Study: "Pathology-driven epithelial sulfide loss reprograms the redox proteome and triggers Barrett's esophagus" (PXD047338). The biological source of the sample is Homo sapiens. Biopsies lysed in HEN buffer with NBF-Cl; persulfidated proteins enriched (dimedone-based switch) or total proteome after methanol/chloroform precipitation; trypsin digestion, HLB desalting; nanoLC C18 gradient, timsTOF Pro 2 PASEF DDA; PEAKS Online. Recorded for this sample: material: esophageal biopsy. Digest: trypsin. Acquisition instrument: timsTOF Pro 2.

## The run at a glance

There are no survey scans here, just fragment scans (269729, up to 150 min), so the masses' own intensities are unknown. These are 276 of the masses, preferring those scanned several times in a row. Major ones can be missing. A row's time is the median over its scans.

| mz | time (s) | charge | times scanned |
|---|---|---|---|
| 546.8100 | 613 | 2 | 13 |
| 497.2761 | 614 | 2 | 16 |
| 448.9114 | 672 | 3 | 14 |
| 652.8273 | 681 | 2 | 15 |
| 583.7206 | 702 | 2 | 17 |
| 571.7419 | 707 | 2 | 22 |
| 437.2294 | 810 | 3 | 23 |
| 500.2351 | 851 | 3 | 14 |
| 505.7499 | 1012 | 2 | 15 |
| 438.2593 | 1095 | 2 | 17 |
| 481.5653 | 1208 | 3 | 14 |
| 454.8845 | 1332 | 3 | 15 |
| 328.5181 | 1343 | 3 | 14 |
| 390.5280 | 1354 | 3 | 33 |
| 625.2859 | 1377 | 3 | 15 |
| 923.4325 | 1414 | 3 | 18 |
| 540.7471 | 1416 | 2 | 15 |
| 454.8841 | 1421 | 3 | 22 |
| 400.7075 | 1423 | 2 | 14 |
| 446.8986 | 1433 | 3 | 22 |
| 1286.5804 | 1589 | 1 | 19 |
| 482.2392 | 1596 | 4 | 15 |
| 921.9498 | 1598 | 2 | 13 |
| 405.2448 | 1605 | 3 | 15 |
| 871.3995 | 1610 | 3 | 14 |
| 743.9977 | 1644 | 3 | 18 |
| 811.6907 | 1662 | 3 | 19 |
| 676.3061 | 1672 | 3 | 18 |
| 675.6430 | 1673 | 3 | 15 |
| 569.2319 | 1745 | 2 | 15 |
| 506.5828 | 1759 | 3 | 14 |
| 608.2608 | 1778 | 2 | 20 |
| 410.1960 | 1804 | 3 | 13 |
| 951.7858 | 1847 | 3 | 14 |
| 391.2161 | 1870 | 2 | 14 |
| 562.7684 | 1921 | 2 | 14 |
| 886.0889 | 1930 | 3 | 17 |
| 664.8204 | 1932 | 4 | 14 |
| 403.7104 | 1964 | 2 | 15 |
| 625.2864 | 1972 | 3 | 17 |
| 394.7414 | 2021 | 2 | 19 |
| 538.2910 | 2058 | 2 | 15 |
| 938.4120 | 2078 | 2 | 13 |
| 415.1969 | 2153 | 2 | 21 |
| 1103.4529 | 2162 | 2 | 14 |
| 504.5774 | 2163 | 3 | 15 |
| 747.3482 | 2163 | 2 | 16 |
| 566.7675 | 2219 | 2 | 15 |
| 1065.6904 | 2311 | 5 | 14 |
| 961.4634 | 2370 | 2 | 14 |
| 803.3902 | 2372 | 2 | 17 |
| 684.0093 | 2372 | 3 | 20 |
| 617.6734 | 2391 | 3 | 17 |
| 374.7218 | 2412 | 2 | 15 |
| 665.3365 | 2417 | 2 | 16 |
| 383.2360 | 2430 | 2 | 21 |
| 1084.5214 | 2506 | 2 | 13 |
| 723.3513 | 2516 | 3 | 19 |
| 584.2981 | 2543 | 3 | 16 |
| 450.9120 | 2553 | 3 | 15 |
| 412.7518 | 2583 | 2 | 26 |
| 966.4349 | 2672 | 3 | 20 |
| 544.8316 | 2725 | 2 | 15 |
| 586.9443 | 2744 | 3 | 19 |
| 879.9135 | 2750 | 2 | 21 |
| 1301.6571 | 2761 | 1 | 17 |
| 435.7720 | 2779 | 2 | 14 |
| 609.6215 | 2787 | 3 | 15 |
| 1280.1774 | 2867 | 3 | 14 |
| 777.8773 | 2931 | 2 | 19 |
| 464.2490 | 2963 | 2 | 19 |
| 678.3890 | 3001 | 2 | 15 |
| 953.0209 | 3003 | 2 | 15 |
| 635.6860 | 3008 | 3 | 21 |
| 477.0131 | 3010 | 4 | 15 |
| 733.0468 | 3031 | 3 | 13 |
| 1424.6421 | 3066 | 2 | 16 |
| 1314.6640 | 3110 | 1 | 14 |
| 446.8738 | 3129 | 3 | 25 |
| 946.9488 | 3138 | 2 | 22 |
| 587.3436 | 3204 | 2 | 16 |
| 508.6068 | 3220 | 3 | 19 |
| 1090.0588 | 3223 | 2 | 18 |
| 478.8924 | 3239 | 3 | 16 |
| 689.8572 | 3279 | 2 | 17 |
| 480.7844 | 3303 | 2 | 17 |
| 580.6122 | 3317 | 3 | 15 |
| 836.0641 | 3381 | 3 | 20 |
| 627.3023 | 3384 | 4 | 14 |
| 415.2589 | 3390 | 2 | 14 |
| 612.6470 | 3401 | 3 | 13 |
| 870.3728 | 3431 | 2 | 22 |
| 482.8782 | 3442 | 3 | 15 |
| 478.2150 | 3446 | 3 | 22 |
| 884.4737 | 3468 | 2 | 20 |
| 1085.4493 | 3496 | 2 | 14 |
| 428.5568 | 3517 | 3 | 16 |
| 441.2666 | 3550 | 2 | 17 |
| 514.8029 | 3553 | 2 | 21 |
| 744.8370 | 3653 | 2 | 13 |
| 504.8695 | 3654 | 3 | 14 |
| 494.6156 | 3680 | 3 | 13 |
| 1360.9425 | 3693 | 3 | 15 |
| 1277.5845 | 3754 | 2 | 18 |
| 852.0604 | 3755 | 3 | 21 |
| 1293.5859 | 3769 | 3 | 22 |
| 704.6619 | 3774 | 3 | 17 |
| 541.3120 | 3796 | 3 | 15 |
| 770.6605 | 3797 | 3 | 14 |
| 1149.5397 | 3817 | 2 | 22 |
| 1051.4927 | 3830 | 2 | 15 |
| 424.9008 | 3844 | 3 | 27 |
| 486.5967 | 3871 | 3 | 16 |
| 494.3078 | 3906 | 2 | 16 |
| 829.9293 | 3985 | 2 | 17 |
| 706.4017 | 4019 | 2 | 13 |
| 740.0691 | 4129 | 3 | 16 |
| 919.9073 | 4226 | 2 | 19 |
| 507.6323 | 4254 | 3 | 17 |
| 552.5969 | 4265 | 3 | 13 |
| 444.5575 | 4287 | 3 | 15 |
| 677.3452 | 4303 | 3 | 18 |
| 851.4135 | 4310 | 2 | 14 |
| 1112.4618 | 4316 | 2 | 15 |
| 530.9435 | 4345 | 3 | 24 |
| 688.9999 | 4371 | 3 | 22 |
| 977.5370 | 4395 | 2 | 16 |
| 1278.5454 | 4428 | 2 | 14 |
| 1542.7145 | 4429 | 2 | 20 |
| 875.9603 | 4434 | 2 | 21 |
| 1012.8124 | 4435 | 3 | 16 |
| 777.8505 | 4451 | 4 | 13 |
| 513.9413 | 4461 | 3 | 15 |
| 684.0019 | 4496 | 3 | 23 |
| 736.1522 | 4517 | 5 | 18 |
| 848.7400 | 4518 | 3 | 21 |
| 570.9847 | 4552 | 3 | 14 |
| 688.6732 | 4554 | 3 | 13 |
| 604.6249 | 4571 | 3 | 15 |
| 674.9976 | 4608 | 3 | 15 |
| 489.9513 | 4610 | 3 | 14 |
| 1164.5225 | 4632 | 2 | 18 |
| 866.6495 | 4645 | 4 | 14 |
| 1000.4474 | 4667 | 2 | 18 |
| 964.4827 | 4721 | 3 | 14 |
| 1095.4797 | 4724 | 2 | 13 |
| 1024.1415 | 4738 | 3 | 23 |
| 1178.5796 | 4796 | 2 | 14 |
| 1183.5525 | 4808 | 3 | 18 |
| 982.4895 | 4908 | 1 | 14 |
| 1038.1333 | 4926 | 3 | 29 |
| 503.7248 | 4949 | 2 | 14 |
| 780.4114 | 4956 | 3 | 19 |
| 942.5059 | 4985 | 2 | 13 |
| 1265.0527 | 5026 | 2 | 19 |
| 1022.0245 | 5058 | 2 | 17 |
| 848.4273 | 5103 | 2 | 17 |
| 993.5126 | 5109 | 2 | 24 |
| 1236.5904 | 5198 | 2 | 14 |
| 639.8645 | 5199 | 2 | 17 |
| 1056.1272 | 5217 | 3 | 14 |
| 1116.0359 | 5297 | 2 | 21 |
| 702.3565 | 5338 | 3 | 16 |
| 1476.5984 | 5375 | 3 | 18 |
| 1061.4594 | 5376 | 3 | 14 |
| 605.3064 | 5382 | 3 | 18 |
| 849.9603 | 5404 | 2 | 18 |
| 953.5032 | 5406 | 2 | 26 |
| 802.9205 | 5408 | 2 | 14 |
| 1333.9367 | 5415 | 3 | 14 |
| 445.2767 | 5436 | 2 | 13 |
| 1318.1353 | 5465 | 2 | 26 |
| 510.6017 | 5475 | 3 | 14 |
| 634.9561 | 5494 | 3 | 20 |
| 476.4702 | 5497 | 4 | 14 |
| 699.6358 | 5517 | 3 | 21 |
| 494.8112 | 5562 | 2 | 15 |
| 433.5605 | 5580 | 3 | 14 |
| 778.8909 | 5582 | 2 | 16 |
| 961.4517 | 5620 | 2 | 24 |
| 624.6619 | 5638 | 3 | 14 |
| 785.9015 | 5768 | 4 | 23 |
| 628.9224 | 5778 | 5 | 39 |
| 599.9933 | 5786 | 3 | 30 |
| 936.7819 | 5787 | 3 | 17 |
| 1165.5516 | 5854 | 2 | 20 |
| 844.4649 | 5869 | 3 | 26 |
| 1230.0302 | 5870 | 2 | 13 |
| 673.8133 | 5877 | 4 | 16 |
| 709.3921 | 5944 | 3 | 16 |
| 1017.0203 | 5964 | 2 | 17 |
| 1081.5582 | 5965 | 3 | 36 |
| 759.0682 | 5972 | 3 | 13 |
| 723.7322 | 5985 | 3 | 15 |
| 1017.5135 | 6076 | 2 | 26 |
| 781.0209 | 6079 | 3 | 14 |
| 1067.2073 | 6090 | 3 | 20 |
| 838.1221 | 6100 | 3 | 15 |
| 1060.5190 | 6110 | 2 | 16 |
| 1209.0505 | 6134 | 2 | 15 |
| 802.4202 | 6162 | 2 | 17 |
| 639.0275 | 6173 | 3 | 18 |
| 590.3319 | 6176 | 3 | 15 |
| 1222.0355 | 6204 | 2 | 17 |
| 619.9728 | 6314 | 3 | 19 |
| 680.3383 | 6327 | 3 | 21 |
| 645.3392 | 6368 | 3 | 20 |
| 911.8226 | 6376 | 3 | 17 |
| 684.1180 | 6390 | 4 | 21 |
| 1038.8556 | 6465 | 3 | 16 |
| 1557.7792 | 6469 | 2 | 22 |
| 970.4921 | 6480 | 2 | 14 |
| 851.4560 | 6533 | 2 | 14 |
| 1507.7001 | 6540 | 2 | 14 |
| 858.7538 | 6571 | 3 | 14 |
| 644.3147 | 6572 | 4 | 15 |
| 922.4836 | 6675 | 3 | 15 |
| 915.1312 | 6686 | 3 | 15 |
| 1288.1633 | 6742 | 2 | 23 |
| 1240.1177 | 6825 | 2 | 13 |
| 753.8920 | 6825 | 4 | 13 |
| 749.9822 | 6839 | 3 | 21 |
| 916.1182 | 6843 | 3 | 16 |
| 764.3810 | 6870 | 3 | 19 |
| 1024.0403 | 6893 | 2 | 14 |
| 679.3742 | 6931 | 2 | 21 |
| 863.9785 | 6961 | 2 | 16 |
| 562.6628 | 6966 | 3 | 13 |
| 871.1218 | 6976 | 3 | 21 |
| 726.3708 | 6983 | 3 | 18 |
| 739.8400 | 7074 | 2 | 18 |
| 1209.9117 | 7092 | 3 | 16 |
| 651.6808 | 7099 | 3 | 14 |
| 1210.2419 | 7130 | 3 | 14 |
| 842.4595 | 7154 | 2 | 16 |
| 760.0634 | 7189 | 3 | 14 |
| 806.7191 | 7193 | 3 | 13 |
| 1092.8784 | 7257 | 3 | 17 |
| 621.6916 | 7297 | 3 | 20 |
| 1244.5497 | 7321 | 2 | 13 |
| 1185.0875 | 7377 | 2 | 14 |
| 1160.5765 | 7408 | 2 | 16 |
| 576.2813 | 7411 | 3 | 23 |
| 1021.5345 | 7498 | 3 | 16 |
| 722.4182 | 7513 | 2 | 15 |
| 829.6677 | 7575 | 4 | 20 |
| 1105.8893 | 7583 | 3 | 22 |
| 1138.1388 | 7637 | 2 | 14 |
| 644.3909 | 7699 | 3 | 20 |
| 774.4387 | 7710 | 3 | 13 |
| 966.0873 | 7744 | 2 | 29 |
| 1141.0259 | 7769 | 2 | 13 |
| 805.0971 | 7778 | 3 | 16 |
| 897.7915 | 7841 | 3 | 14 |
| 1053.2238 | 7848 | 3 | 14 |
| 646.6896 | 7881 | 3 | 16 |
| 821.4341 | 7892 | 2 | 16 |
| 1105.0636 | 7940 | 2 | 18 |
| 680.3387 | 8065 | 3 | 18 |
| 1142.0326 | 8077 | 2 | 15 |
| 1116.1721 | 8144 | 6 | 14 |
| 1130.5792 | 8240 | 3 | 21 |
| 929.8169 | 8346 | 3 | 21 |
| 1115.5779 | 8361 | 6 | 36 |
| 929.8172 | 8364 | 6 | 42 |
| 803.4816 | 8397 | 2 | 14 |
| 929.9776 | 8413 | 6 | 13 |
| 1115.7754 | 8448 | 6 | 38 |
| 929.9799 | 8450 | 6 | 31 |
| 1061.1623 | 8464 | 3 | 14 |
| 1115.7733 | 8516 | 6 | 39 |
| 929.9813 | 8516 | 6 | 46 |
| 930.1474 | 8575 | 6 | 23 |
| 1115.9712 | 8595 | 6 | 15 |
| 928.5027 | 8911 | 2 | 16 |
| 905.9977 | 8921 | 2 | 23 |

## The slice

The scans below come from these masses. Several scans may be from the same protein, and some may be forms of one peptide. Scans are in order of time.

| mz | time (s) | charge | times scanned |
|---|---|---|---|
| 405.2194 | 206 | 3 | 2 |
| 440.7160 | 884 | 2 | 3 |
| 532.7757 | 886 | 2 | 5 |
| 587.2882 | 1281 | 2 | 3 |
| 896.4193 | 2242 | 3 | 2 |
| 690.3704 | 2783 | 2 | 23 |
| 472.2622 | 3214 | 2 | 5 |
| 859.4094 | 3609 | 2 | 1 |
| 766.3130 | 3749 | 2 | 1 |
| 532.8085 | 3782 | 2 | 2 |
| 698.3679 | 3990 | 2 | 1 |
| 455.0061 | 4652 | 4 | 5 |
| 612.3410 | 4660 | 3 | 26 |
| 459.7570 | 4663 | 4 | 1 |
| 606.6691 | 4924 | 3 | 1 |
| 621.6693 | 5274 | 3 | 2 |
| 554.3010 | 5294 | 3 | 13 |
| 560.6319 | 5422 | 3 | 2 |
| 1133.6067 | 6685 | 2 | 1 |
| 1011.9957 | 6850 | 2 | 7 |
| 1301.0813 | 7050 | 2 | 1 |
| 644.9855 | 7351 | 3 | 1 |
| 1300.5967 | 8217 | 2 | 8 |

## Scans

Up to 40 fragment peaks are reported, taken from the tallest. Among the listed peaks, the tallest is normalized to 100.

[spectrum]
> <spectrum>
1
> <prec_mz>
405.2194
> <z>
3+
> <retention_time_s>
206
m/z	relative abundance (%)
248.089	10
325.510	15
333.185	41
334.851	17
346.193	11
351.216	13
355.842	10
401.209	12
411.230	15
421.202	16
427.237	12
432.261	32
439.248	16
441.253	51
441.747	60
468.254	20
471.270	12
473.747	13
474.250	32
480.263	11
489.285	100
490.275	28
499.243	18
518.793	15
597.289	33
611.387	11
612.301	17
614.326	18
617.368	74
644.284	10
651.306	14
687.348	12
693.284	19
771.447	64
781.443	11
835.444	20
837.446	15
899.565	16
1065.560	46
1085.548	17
Plausible peptides: {"LHQAM(ox)KGVGTR": "99%"}
Peak assignments: 333.185: y3; 351.216: a3; 432.261: y4; 471.270: y5-H2O; 473.747: y9-NH3(2+); 489.285: y5; 597.289: b5; 617.368: y6; 771.447: y8-CH4SO; 835.444: y8

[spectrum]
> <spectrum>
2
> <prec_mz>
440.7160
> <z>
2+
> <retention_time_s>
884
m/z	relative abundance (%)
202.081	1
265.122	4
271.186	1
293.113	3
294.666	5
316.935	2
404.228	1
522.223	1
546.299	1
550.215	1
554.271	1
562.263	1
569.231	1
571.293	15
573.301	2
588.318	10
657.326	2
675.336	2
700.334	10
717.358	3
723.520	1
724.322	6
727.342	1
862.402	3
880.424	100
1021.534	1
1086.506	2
Plausible peptides: {"YEAGERR": "90%"}
Peak assignments: 265.122: a2; 293.113: b2; 294.666: y5(2+); 522.223: a5; 550.215: b5; 571.293: y5-NH3; 588.318: y5; 700.334: y6-NH3; 717.358: y6; 880.424: p

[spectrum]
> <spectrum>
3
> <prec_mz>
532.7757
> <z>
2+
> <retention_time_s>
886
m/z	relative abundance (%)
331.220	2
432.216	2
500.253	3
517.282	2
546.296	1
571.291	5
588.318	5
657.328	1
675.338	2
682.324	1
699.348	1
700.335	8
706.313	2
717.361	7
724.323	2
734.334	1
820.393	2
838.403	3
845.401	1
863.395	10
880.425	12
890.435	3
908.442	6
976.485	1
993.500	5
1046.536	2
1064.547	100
Relative to scan 2, this peptide measures about 184.12 Da heavier. Recurring here: scan 2's y5 and y6. Shifted by that mass: scan 2's b5 to 734.334 (b7 here).
Plausible peptides: {"ALYEAGERR": "99%"}
Peak assignments: 331.220: y2; 500.253: y4-NH3; 517.282: y4; 571.291: y5-NH3; 588.318: y5; 699.348: y6-H2O; 700.335: y6-NH3; 717.361: y6; 734.334: b7; 863.395: y7-NH3; 880.425: y7; 890.435: b8; 976.485: y8-NH3; 993.500: y8; 1064.547: p

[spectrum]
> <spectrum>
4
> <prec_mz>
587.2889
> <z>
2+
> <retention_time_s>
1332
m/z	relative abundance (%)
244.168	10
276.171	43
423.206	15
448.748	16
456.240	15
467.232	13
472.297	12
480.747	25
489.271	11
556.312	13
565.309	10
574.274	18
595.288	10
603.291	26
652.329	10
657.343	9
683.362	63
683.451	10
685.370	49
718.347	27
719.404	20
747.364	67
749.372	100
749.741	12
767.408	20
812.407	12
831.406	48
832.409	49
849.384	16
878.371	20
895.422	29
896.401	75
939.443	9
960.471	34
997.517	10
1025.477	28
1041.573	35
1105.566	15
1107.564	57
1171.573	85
Plausible peptides: not identified

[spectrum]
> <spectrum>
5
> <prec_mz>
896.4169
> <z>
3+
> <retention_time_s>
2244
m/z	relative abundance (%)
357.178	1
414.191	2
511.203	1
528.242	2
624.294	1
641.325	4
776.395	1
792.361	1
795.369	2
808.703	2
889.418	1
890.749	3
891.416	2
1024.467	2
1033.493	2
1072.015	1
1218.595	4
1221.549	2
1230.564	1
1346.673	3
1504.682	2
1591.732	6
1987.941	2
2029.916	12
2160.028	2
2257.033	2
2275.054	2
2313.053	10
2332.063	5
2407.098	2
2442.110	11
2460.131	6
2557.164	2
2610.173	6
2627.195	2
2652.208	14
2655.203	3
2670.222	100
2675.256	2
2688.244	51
Plausible peptides: {"EVESM(ox)GAHLN(deam)AYSTREHTAYYIK": "20%", "EVESM(ox)GAHLNAYSTREHTAYYIK as its M+1 isotope": "15%", "something unlisted": "65%"}
The extra dalton could be deamidation or an isotope peak.
Peak assignments (best match): 641.325: y10(2+); 890.749: p-NH3(3+); 1221.549: y21-NH3(2+); 2313.053: y20-NH3; 2442.110: y21-NH3

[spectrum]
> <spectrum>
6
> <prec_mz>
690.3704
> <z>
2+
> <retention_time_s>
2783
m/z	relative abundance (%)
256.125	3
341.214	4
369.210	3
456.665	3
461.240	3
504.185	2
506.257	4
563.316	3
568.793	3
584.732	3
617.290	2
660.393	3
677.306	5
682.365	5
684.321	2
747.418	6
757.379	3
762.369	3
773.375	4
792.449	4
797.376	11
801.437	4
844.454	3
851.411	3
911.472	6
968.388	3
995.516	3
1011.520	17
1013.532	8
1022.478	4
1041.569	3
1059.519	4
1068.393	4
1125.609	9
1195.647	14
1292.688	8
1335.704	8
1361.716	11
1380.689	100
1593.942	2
Plausible peptides: {"SPALTIENEHIR": "65%", "something unlisted": "35%"}
Peak assignments: 256.125: b3; 341.214: a4; 369.210: b4; 506.257: y8(2+); 797.376: y6; 1011.520: y8; 1195.647: y10; 1292.688: y11

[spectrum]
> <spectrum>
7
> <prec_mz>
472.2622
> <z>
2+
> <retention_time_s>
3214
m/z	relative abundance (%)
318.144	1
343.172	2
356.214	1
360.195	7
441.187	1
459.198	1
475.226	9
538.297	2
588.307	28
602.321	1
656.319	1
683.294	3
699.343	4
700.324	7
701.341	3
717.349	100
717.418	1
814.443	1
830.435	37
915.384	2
Plausible peptides: {"IIEIEGNR": "99%"}
Peak assignments: 356.214: b3; 475.226: y4; 588.307: y5; 699.343: y6-H2O; 700.324: y6-NH3; 717.349: y6; 830.435: y7

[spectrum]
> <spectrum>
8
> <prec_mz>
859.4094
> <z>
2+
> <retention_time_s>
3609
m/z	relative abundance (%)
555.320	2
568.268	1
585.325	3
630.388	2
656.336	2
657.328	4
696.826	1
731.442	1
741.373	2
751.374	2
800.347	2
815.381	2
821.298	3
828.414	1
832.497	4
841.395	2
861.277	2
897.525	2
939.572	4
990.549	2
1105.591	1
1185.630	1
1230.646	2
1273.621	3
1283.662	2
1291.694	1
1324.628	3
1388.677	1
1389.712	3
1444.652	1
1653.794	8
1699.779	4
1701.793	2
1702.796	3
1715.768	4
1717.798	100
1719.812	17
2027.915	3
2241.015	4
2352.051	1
Plausible peptides: {"SEIDM(ox)NDIKAFYQK": "90%"}
Peak assignments: 568.268: y4-NH3; 656.336: y5; 751.374: y12(2+); 821.298: b7; 897.525: y7; 1273.621: y10; 1388.677: y11

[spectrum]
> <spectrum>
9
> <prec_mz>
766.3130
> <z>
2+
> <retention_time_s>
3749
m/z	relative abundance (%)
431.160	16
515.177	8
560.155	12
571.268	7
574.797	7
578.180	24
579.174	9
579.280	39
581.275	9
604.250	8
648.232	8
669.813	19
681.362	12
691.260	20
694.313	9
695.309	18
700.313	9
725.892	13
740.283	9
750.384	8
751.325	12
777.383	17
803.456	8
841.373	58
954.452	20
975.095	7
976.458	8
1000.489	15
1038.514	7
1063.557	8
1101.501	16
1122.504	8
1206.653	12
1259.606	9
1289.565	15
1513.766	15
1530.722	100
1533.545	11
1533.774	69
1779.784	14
Plausible peptides: {"(ac)-SGDEM(ox)IFDPTM(ox)SK": "90%"}
Peak assignments: 560.155: b5-H2O; 578.180: b5; 579.280: y5; 691.260: b6; 694.313: y6; 777.383: y7-CH4SO; 841.373: y7; 954.452: y8; 1101.501: y9

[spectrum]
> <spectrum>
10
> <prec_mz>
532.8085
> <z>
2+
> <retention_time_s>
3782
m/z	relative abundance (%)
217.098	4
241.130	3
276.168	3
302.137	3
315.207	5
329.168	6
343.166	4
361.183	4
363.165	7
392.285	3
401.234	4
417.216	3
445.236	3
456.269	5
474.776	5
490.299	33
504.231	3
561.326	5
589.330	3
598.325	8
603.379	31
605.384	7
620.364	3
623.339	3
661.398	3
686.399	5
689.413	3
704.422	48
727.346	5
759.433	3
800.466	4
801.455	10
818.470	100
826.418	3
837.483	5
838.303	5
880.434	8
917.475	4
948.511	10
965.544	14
Plausible peptides: {"VFNTILTTR": "99%"}
Peak assignments: 276.168: y2; 361.183: b3; 363.165: internal FNT; 401.234: y7-NH3(2+); 490.299: y4; 603.379: y5; 704.422: y6; 800.466: y7-H2O; 801.455: y7-NH3; 818.470: y7; 948.511: y8-NH3; 965.544: y8

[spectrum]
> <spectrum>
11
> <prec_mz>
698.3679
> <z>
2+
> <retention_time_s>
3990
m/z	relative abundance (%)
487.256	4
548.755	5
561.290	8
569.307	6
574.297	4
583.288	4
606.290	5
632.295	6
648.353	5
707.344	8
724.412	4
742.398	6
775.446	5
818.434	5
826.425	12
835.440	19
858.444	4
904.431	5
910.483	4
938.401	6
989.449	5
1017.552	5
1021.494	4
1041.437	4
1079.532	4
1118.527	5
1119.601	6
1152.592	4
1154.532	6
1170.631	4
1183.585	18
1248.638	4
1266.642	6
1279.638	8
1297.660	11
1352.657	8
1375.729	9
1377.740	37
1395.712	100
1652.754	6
Plausible peptides: unassigned

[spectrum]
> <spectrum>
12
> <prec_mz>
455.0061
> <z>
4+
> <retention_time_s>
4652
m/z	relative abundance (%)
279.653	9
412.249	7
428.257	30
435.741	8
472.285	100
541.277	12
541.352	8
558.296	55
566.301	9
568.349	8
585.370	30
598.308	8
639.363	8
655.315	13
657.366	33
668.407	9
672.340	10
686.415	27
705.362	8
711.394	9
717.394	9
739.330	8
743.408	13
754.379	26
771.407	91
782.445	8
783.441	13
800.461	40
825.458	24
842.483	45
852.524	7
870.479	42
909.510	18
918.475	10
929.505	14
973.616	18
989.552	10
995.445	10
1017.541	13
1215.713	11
Plausible peptides: {"RKGTDVNVFNTILT(-h2o)TR": "45%", "RKGTDVNVFNTILTT(-h2o)R": "45%", "something unlisted": "10%"}
These differ only in where the modification sits.
Peak assignments (best match): 279.653: b5(2+); 435.741: b8(2+); 472.285: y4; 541.277: b5-NH3; 558.296: b5; 566.301: b10(2+); 568.349: y5-NH3; 585.370: y5; 639.363: b6-H2O; 657.366: b6; 668.407: y6-H2O; 686.415: y6; 743.408: a7; 754.379: b7-NH3; 771.407: b7; 782.445: y7-H2O; 783.441: y7-NH3; 800.461: y7; 842.483: a8; 870.479: b8; 929.505: y8-H2O; 989.552: a9; 1017.541: b9

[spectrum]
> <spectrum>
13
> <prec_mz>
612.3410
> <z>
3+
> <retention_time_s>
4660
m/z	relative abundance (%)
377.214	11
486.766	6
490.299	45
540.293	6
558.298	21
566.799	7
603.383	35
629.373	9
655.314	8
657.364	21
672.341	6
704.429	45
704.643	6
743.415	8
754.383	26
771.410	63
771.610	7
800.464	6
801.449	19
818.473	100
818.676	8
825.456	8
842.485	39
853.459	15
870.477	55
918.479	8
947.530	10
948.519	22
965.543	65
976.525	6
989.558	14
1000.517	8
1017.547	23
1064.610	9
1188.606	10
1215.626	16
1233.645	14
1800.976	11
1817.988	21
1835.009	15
Against scan 10, the neutral mass is about 770.40 Da heavier. The peaks in common include scan 10's y4, y5, y6, y7 and y8.
Plausible peptides: {"RKGTDVNVFNTILTTR": "99%"}
Peak assignments: 377.214: y3; 490.299: y4; 540.293: b5-H2O; 558.298: b5; 603.383: y5; 629.373: a6; 657.364: b6; 704.429: y6; 743.415: a7; 754.383: b7-NH3; 771.410: b7; 800.464: y7-H2O; 801.449: y7-NH3; 818.473: y7; 842.485: a8; 853.459: b8-NH3; 870.477: b8; 947.530: y8-H2O; 948.519: y8-NH3; 965.543: y8; 989.558: a9; 1000.517: b9-NH3; 1017.547: b9; 1064.610: y9; 1835.009: p

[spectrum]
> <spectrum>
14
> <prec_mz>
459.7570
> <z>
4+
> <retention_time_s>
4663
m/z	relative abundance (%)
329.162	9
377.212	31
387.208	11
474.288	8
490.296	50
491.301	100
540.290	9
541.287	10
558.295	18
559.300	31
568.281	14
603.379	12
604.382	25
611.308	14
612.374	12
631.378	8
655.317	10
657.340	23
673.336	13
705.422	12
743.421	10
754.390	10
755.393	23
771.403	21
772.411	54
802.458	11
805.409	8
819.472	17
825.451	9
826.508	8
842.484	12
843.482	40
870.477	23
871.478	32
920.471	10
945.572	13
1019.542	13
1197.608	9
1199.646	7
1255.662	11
Plausible peptides: {"RKGTDVNVFNTILTTR as its M+1 isotope": "75%", "RKGTDVNVFN(deam)TILTTR": "10%"}
The extra dalton could be deamidation or an isotope peak.
Peak assignments (best match): 377.212: y3; 490.296: y4; 540.290: b5-H2O; 558.295: b5; 559.300: b5 iso1; 603.379: y5; 604.382: y5 iso1; 771.403: b7; 772.411: b7 iso1; 842.484: a8; 843.482: a8 iso1; 870.477: b8; 871.478: b8 iso1

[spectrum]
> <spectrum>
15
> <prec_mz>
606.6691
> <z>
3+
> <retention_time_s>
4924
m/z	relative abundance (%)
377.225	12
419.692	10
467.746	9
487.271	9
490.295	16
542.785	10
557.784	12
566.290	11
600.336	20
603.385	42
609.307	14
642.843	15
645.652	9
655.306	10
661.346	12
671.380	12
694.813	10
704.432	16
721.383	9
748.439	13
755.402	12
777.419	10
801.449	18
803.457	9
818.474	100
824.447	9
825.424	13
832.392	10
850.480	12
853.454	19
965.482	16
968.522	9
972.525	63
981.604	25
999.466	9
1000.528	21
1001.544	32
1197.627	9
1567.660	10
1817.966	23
Plausible peptides: {"RKGTDVN(-nh3)VFNTILTTR": "35%", "something unlisted": "65%"}
Peak assignments: 490.295: y4; 557.784: b10(2+); 603.385: y5; 704.432: y6; 721.383: b13(2+); 801.449: y7-NH3; 818.474: y7; 853.454: b8; 972.525: a9; 1000.528: b9

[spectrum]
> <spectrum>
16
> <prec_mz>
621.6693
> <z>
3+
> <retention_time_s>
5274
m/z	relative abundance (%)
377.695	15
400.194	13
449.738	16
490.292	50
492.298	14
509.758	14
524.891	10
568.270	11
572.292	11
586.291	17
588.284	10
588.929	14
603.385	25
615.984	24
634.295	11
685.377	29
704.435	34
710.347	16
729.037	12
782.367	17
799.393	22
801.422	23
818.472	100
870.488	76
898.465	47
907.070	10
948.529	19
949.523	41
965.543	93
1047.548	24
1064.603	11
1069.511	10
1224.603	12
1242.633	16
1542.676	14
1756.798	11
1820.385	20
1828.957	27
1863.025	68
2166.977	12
Plausible peptides: {"RK(fo)GTDVNVFNTILTTR": "20%", "(fo)-RKGTDVNVFNTILTTR": "15%", "RKGT(fo)DVNVFNTILTTR": "5%", "something unlisted": "60%"}
These differ only in where the modification sits.
Peak assignments (best match): 449.738: b8(2+); 490.292: y4; 568.270: b5-H2O; 586.291: b5; 603.385: y5; 615.984: p-NH3(3+); 704.435: y6; 782.367: b7-NH3; 799.393: b7; 818.472: y7; 898.465: b8; 948.529: y8-NH3; 965.543: y8; 1064.603: y9; 1242.633: b11-H2O

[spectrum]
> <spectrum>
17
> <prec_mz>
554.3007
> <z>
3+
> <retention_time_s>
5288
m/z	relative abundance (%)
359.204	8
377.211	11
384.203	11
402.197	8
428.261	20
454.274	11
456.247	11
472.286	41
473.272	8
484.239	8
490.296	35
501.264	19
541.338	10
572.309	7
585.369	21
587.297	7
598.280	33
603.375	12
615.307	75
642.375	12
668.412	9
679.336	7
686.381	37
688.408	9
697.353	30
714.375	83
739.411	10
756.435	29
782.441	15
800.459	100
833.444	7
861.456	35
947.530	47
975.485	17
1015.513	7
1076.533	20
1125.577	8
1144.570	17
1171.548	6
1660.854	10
Plausible peptides: not identified

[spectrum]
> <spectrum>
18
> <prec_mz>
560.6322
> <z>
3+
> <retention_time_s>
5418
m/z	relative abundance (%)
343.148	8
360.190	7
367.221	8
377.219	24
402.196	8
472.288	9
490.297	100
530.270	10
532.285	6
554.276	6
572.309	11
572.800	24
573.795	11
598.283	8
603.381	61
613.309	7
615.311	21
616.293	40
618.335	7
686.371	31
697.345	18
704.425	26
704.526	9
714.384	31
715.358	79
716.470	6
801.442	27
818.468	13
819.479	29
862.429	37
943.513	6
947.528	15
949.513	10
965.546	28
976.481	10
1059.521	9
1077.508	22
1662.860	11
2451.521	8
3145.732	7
Relative to scan 13, this peptide measures about 155.13 Da lighter. Recurring here: that scan's y3, y4, y5, y6, y7 and y8. Shifted by that mass: scan 13's b7 to 616.293 (b6 here), b8 to 715.358 (b7 here), b9 to 862.429 (b8 here).
Plausible peptides: {"KGTDVN(deam)VFNTILTTR": "98%"}
Peak assignments: 360.190: y3-NH3; 377.219: y3; 402.196: b4; 472.288: y4-H2O; 490.297: y4; 598.283: b6-H2O; 603.381: y5; 616.293: b6; 697.345: b7-H2O; 704.425: y6; 715.358: b7; 801.442: y7-NH3; 818.468: y7; 862.429: b8; 947.528: y8-H2O; 965.546: y8; 976.481: b9; 1059.521: b10-H2O; 1077.508: b10

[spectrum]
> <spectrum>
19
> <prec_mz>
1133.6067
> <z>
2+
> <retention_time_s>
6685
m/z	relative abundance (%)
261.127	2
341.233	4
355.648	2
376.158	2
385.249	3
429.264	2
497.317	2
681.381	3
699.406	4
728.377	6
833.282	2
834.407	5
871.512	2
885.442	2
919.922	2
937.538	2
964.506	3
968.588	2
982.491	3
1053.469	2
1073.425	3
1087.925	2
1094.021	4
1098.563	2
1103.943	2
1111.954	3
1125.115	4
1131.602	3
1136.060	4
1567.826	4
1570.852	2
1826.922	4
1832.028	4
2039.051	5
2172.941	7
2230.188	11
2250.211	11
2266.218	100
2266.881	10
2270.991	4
Plausible peptides: {"NILVGTTGPIM(ox)AQLLDNNLPR": "90%"}
Peak assignments: 385.249: y3; 497.317: b5; 681.381: b7-H2O; 699.406: b7; 728.377: y6; 1125.115: p-NH3(2+); 1567.826: y14; 1826.922: y17; 2266.218: p

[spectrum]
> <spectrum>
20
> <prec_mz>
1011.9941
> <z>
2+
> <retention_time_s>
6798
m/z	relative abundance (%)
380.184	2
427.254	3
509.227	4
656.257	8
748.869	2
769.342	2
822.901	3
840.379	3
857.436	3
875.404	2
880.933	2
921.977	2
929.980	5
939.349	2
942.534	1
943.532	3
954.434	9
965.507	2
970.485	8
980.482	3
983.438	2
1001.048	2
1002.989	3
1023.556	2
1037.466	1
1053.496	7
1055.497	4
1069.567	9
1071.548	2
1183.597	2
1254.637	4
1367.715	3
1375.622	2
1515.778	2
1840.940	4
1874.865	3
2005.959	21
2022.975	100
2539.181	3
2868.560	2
Plausible peptides: {"ALKNNSNDIVNAIM(ox)ELTM(ox)": "90%"}
Peak assignments: 380.184: y3; 509.227: y4; 656.257: y5; 748.869: b14-H2O(2+); 769.342: y6; 840.379: y7; 954.434: y8; 970.485: b9; 1002.989: p-H2O(2+); 1053.496: y9; 1069.567: b10; 1183.597: b11; 1254.637: b12; 1367.715: b13; 1840.940: b17-NH3; 2022.975: p

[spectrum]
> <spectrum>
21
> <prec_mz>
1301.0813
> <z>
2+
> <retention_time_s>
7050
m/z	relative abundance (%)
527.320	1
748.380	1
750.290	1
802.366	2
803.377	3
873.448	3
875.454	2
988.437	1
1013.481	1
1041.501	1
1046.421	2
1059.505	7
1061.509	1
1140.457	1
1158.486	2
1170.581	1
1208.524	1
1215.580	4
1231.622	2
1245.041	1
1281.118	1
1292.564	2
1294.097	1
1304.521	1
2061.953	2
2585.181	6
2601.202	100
Plausible peptides: {"IYDDDFFQNLDGVAN(deam)ALDNVDAR": "40%", "IYDDDFFQNLDGVANALDN(deam)VDAR": "15%", "something unlisted": "45%"}
These differ only in where the modification sits.
Peak assignments (best match): 873.448: y8; 1041.501: y10-H2O; 1059.505: y10; 1140.457: b9-H2O; 1158.486: b9; 1215.580: y12; 1292.564: p-NH3(2+)

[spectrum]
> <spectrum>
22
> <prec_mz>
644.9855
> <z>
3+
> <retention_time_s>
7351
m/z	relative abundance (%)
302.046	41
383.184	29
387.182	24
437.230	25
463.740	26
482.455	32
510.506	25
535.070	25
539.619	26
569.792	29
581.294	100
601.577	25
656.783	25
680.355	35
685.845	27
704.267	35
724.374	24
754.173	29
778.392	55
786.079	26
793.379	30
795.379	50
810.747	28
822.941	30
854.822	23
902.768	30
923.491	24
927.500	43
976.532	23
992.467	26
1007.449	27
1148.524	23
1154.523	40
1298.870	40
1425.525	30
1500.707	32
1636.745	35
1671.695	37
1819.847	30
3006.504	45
Plausible peptides: {"SLVASLAEPDFVVTDFAK with an aluminium ion in place of three protons (+23.958 Da); the site is not settled": "40%", "something unlisted": "60%"}
Peak assignments: 569.792: y10(2+); 581.294: y5; 680.355: y6; 795.379: b8; 1007.449: b10; 1154.523: b11

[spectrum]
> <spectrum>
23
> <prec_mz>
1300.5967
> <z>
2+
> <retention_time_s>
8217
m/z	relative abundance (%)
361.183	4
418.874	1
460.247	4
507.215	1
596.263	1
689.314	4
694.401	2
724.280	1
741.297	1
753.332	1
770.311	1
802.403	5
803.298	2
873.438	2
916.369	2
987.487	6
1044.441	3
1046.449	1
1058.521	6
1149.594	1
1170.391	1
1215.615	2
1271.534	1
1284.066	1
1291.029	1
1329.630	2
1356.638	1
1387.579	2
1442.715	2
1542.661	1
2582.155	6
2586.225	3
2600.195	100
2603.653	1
Plausible peptides: {"IYDDDFFQNLDGVANALDNVDAR": "99%"}
Peak assignments: 361.183: y3; 460.247: y4; 507.215: b4; 689.314: y6; 802.403: y7; 873.438: y8; 916.369: b7; 987.487: y9; 1044.441: b8; 1058.521: y10; 1271.534: b10; 1329.630: y13; 1442.715: y14; 1542.661: b13; 2600.195: p

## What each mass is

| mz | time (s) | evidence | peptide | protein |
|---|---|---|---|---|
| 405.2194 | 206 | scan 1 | LHQAM(ox)KGVGTR | ANXA1 |
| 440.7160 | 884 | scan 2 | YEAGERR | ANXA1 |
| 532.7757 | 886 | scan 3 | ALYEAGERR | ANXA1 |
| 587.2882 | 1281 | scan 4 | no label | - |
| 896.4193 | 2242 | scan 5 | EVESM(ox)GAHLN(deam)AYSTREHTAYYIK (only a guess) | UQCRC1, if the peptide is right |
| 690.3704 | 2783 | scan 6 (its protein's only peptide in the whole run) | SPALTIENEHIR (uncertain) | MAN2B1, if the peptide is right (rests on one peptide) |
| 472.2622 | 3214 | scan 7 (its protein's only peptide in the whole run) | IIEIEGNR | BFSP1 (rests on one peptide) |
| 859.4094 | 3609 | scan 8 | SEIDM(ox)NDIKAFYQK | ANXA1 |
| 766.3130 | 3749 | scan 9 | (ac)-SGDEM(ox)IFDPTM(ox)SK | EIF2S2 |
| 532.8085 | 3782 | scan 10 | VFNTILTTR | ANXA1 |
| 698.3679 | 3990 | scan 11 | no label | - |
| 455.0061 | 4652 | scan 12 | RKGTDVNVFNTILT(-h2o)TR (site uncertain) | ANXA1 |
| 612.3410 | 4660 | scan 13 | RKGTDVNVFNTILTTR | ANXA1 |
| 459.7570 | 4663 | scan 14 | RKGTDVNVFNTILTTR as its M+1 isotope (uncertain) | ANXA1 |
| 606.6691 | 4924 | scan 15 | RKGTDVN(-nh3)VFNTILTTR (only a guess) | ANXA1, if the peptide is right |
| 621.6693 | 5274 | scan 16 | RK(fo)GTDVNVFNTILTTR (only a guess) | ANXA1, if the peptide is right |
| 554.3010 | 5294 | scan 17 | no label | - |
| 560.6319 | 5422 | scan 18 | KGTDVN(deam)VFNTILTTR | ANXA1 |
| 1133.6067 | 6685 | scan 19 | NILVGTTGPIM(ox)AQLLDNNLPR | UBAP1 |
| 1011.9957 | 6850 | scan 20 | ALKNNSNDIVNAIM(ox)ELTM(ox) | NACA |
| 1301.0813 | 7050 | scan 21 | IYDDDFFQNLDGVAN(deam)ALDNVDAR (only a guess) | UBA1, if the peptide is right |
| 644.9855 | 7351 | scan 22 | SLVASLAEPDFVVTDFAK with an aluminium ion in place of three protons (+23.958 Da); the site is not settled (only a guess) | UBA1, if the peptide is right |
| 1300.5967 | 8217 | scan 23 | IYDDDFFQNLDGVANALDNVDAR | UBA1 |

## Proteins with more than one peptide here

- Scans 1, 2, 3, 8, 10, 12, 13, 14 and 18: 7 peptides of Annexin A1 (ANXA1, P04083). These scans cover residues 205-228, 282-292 and 304-317 of its 346 residues. Scans 15 and 16 may belong here too.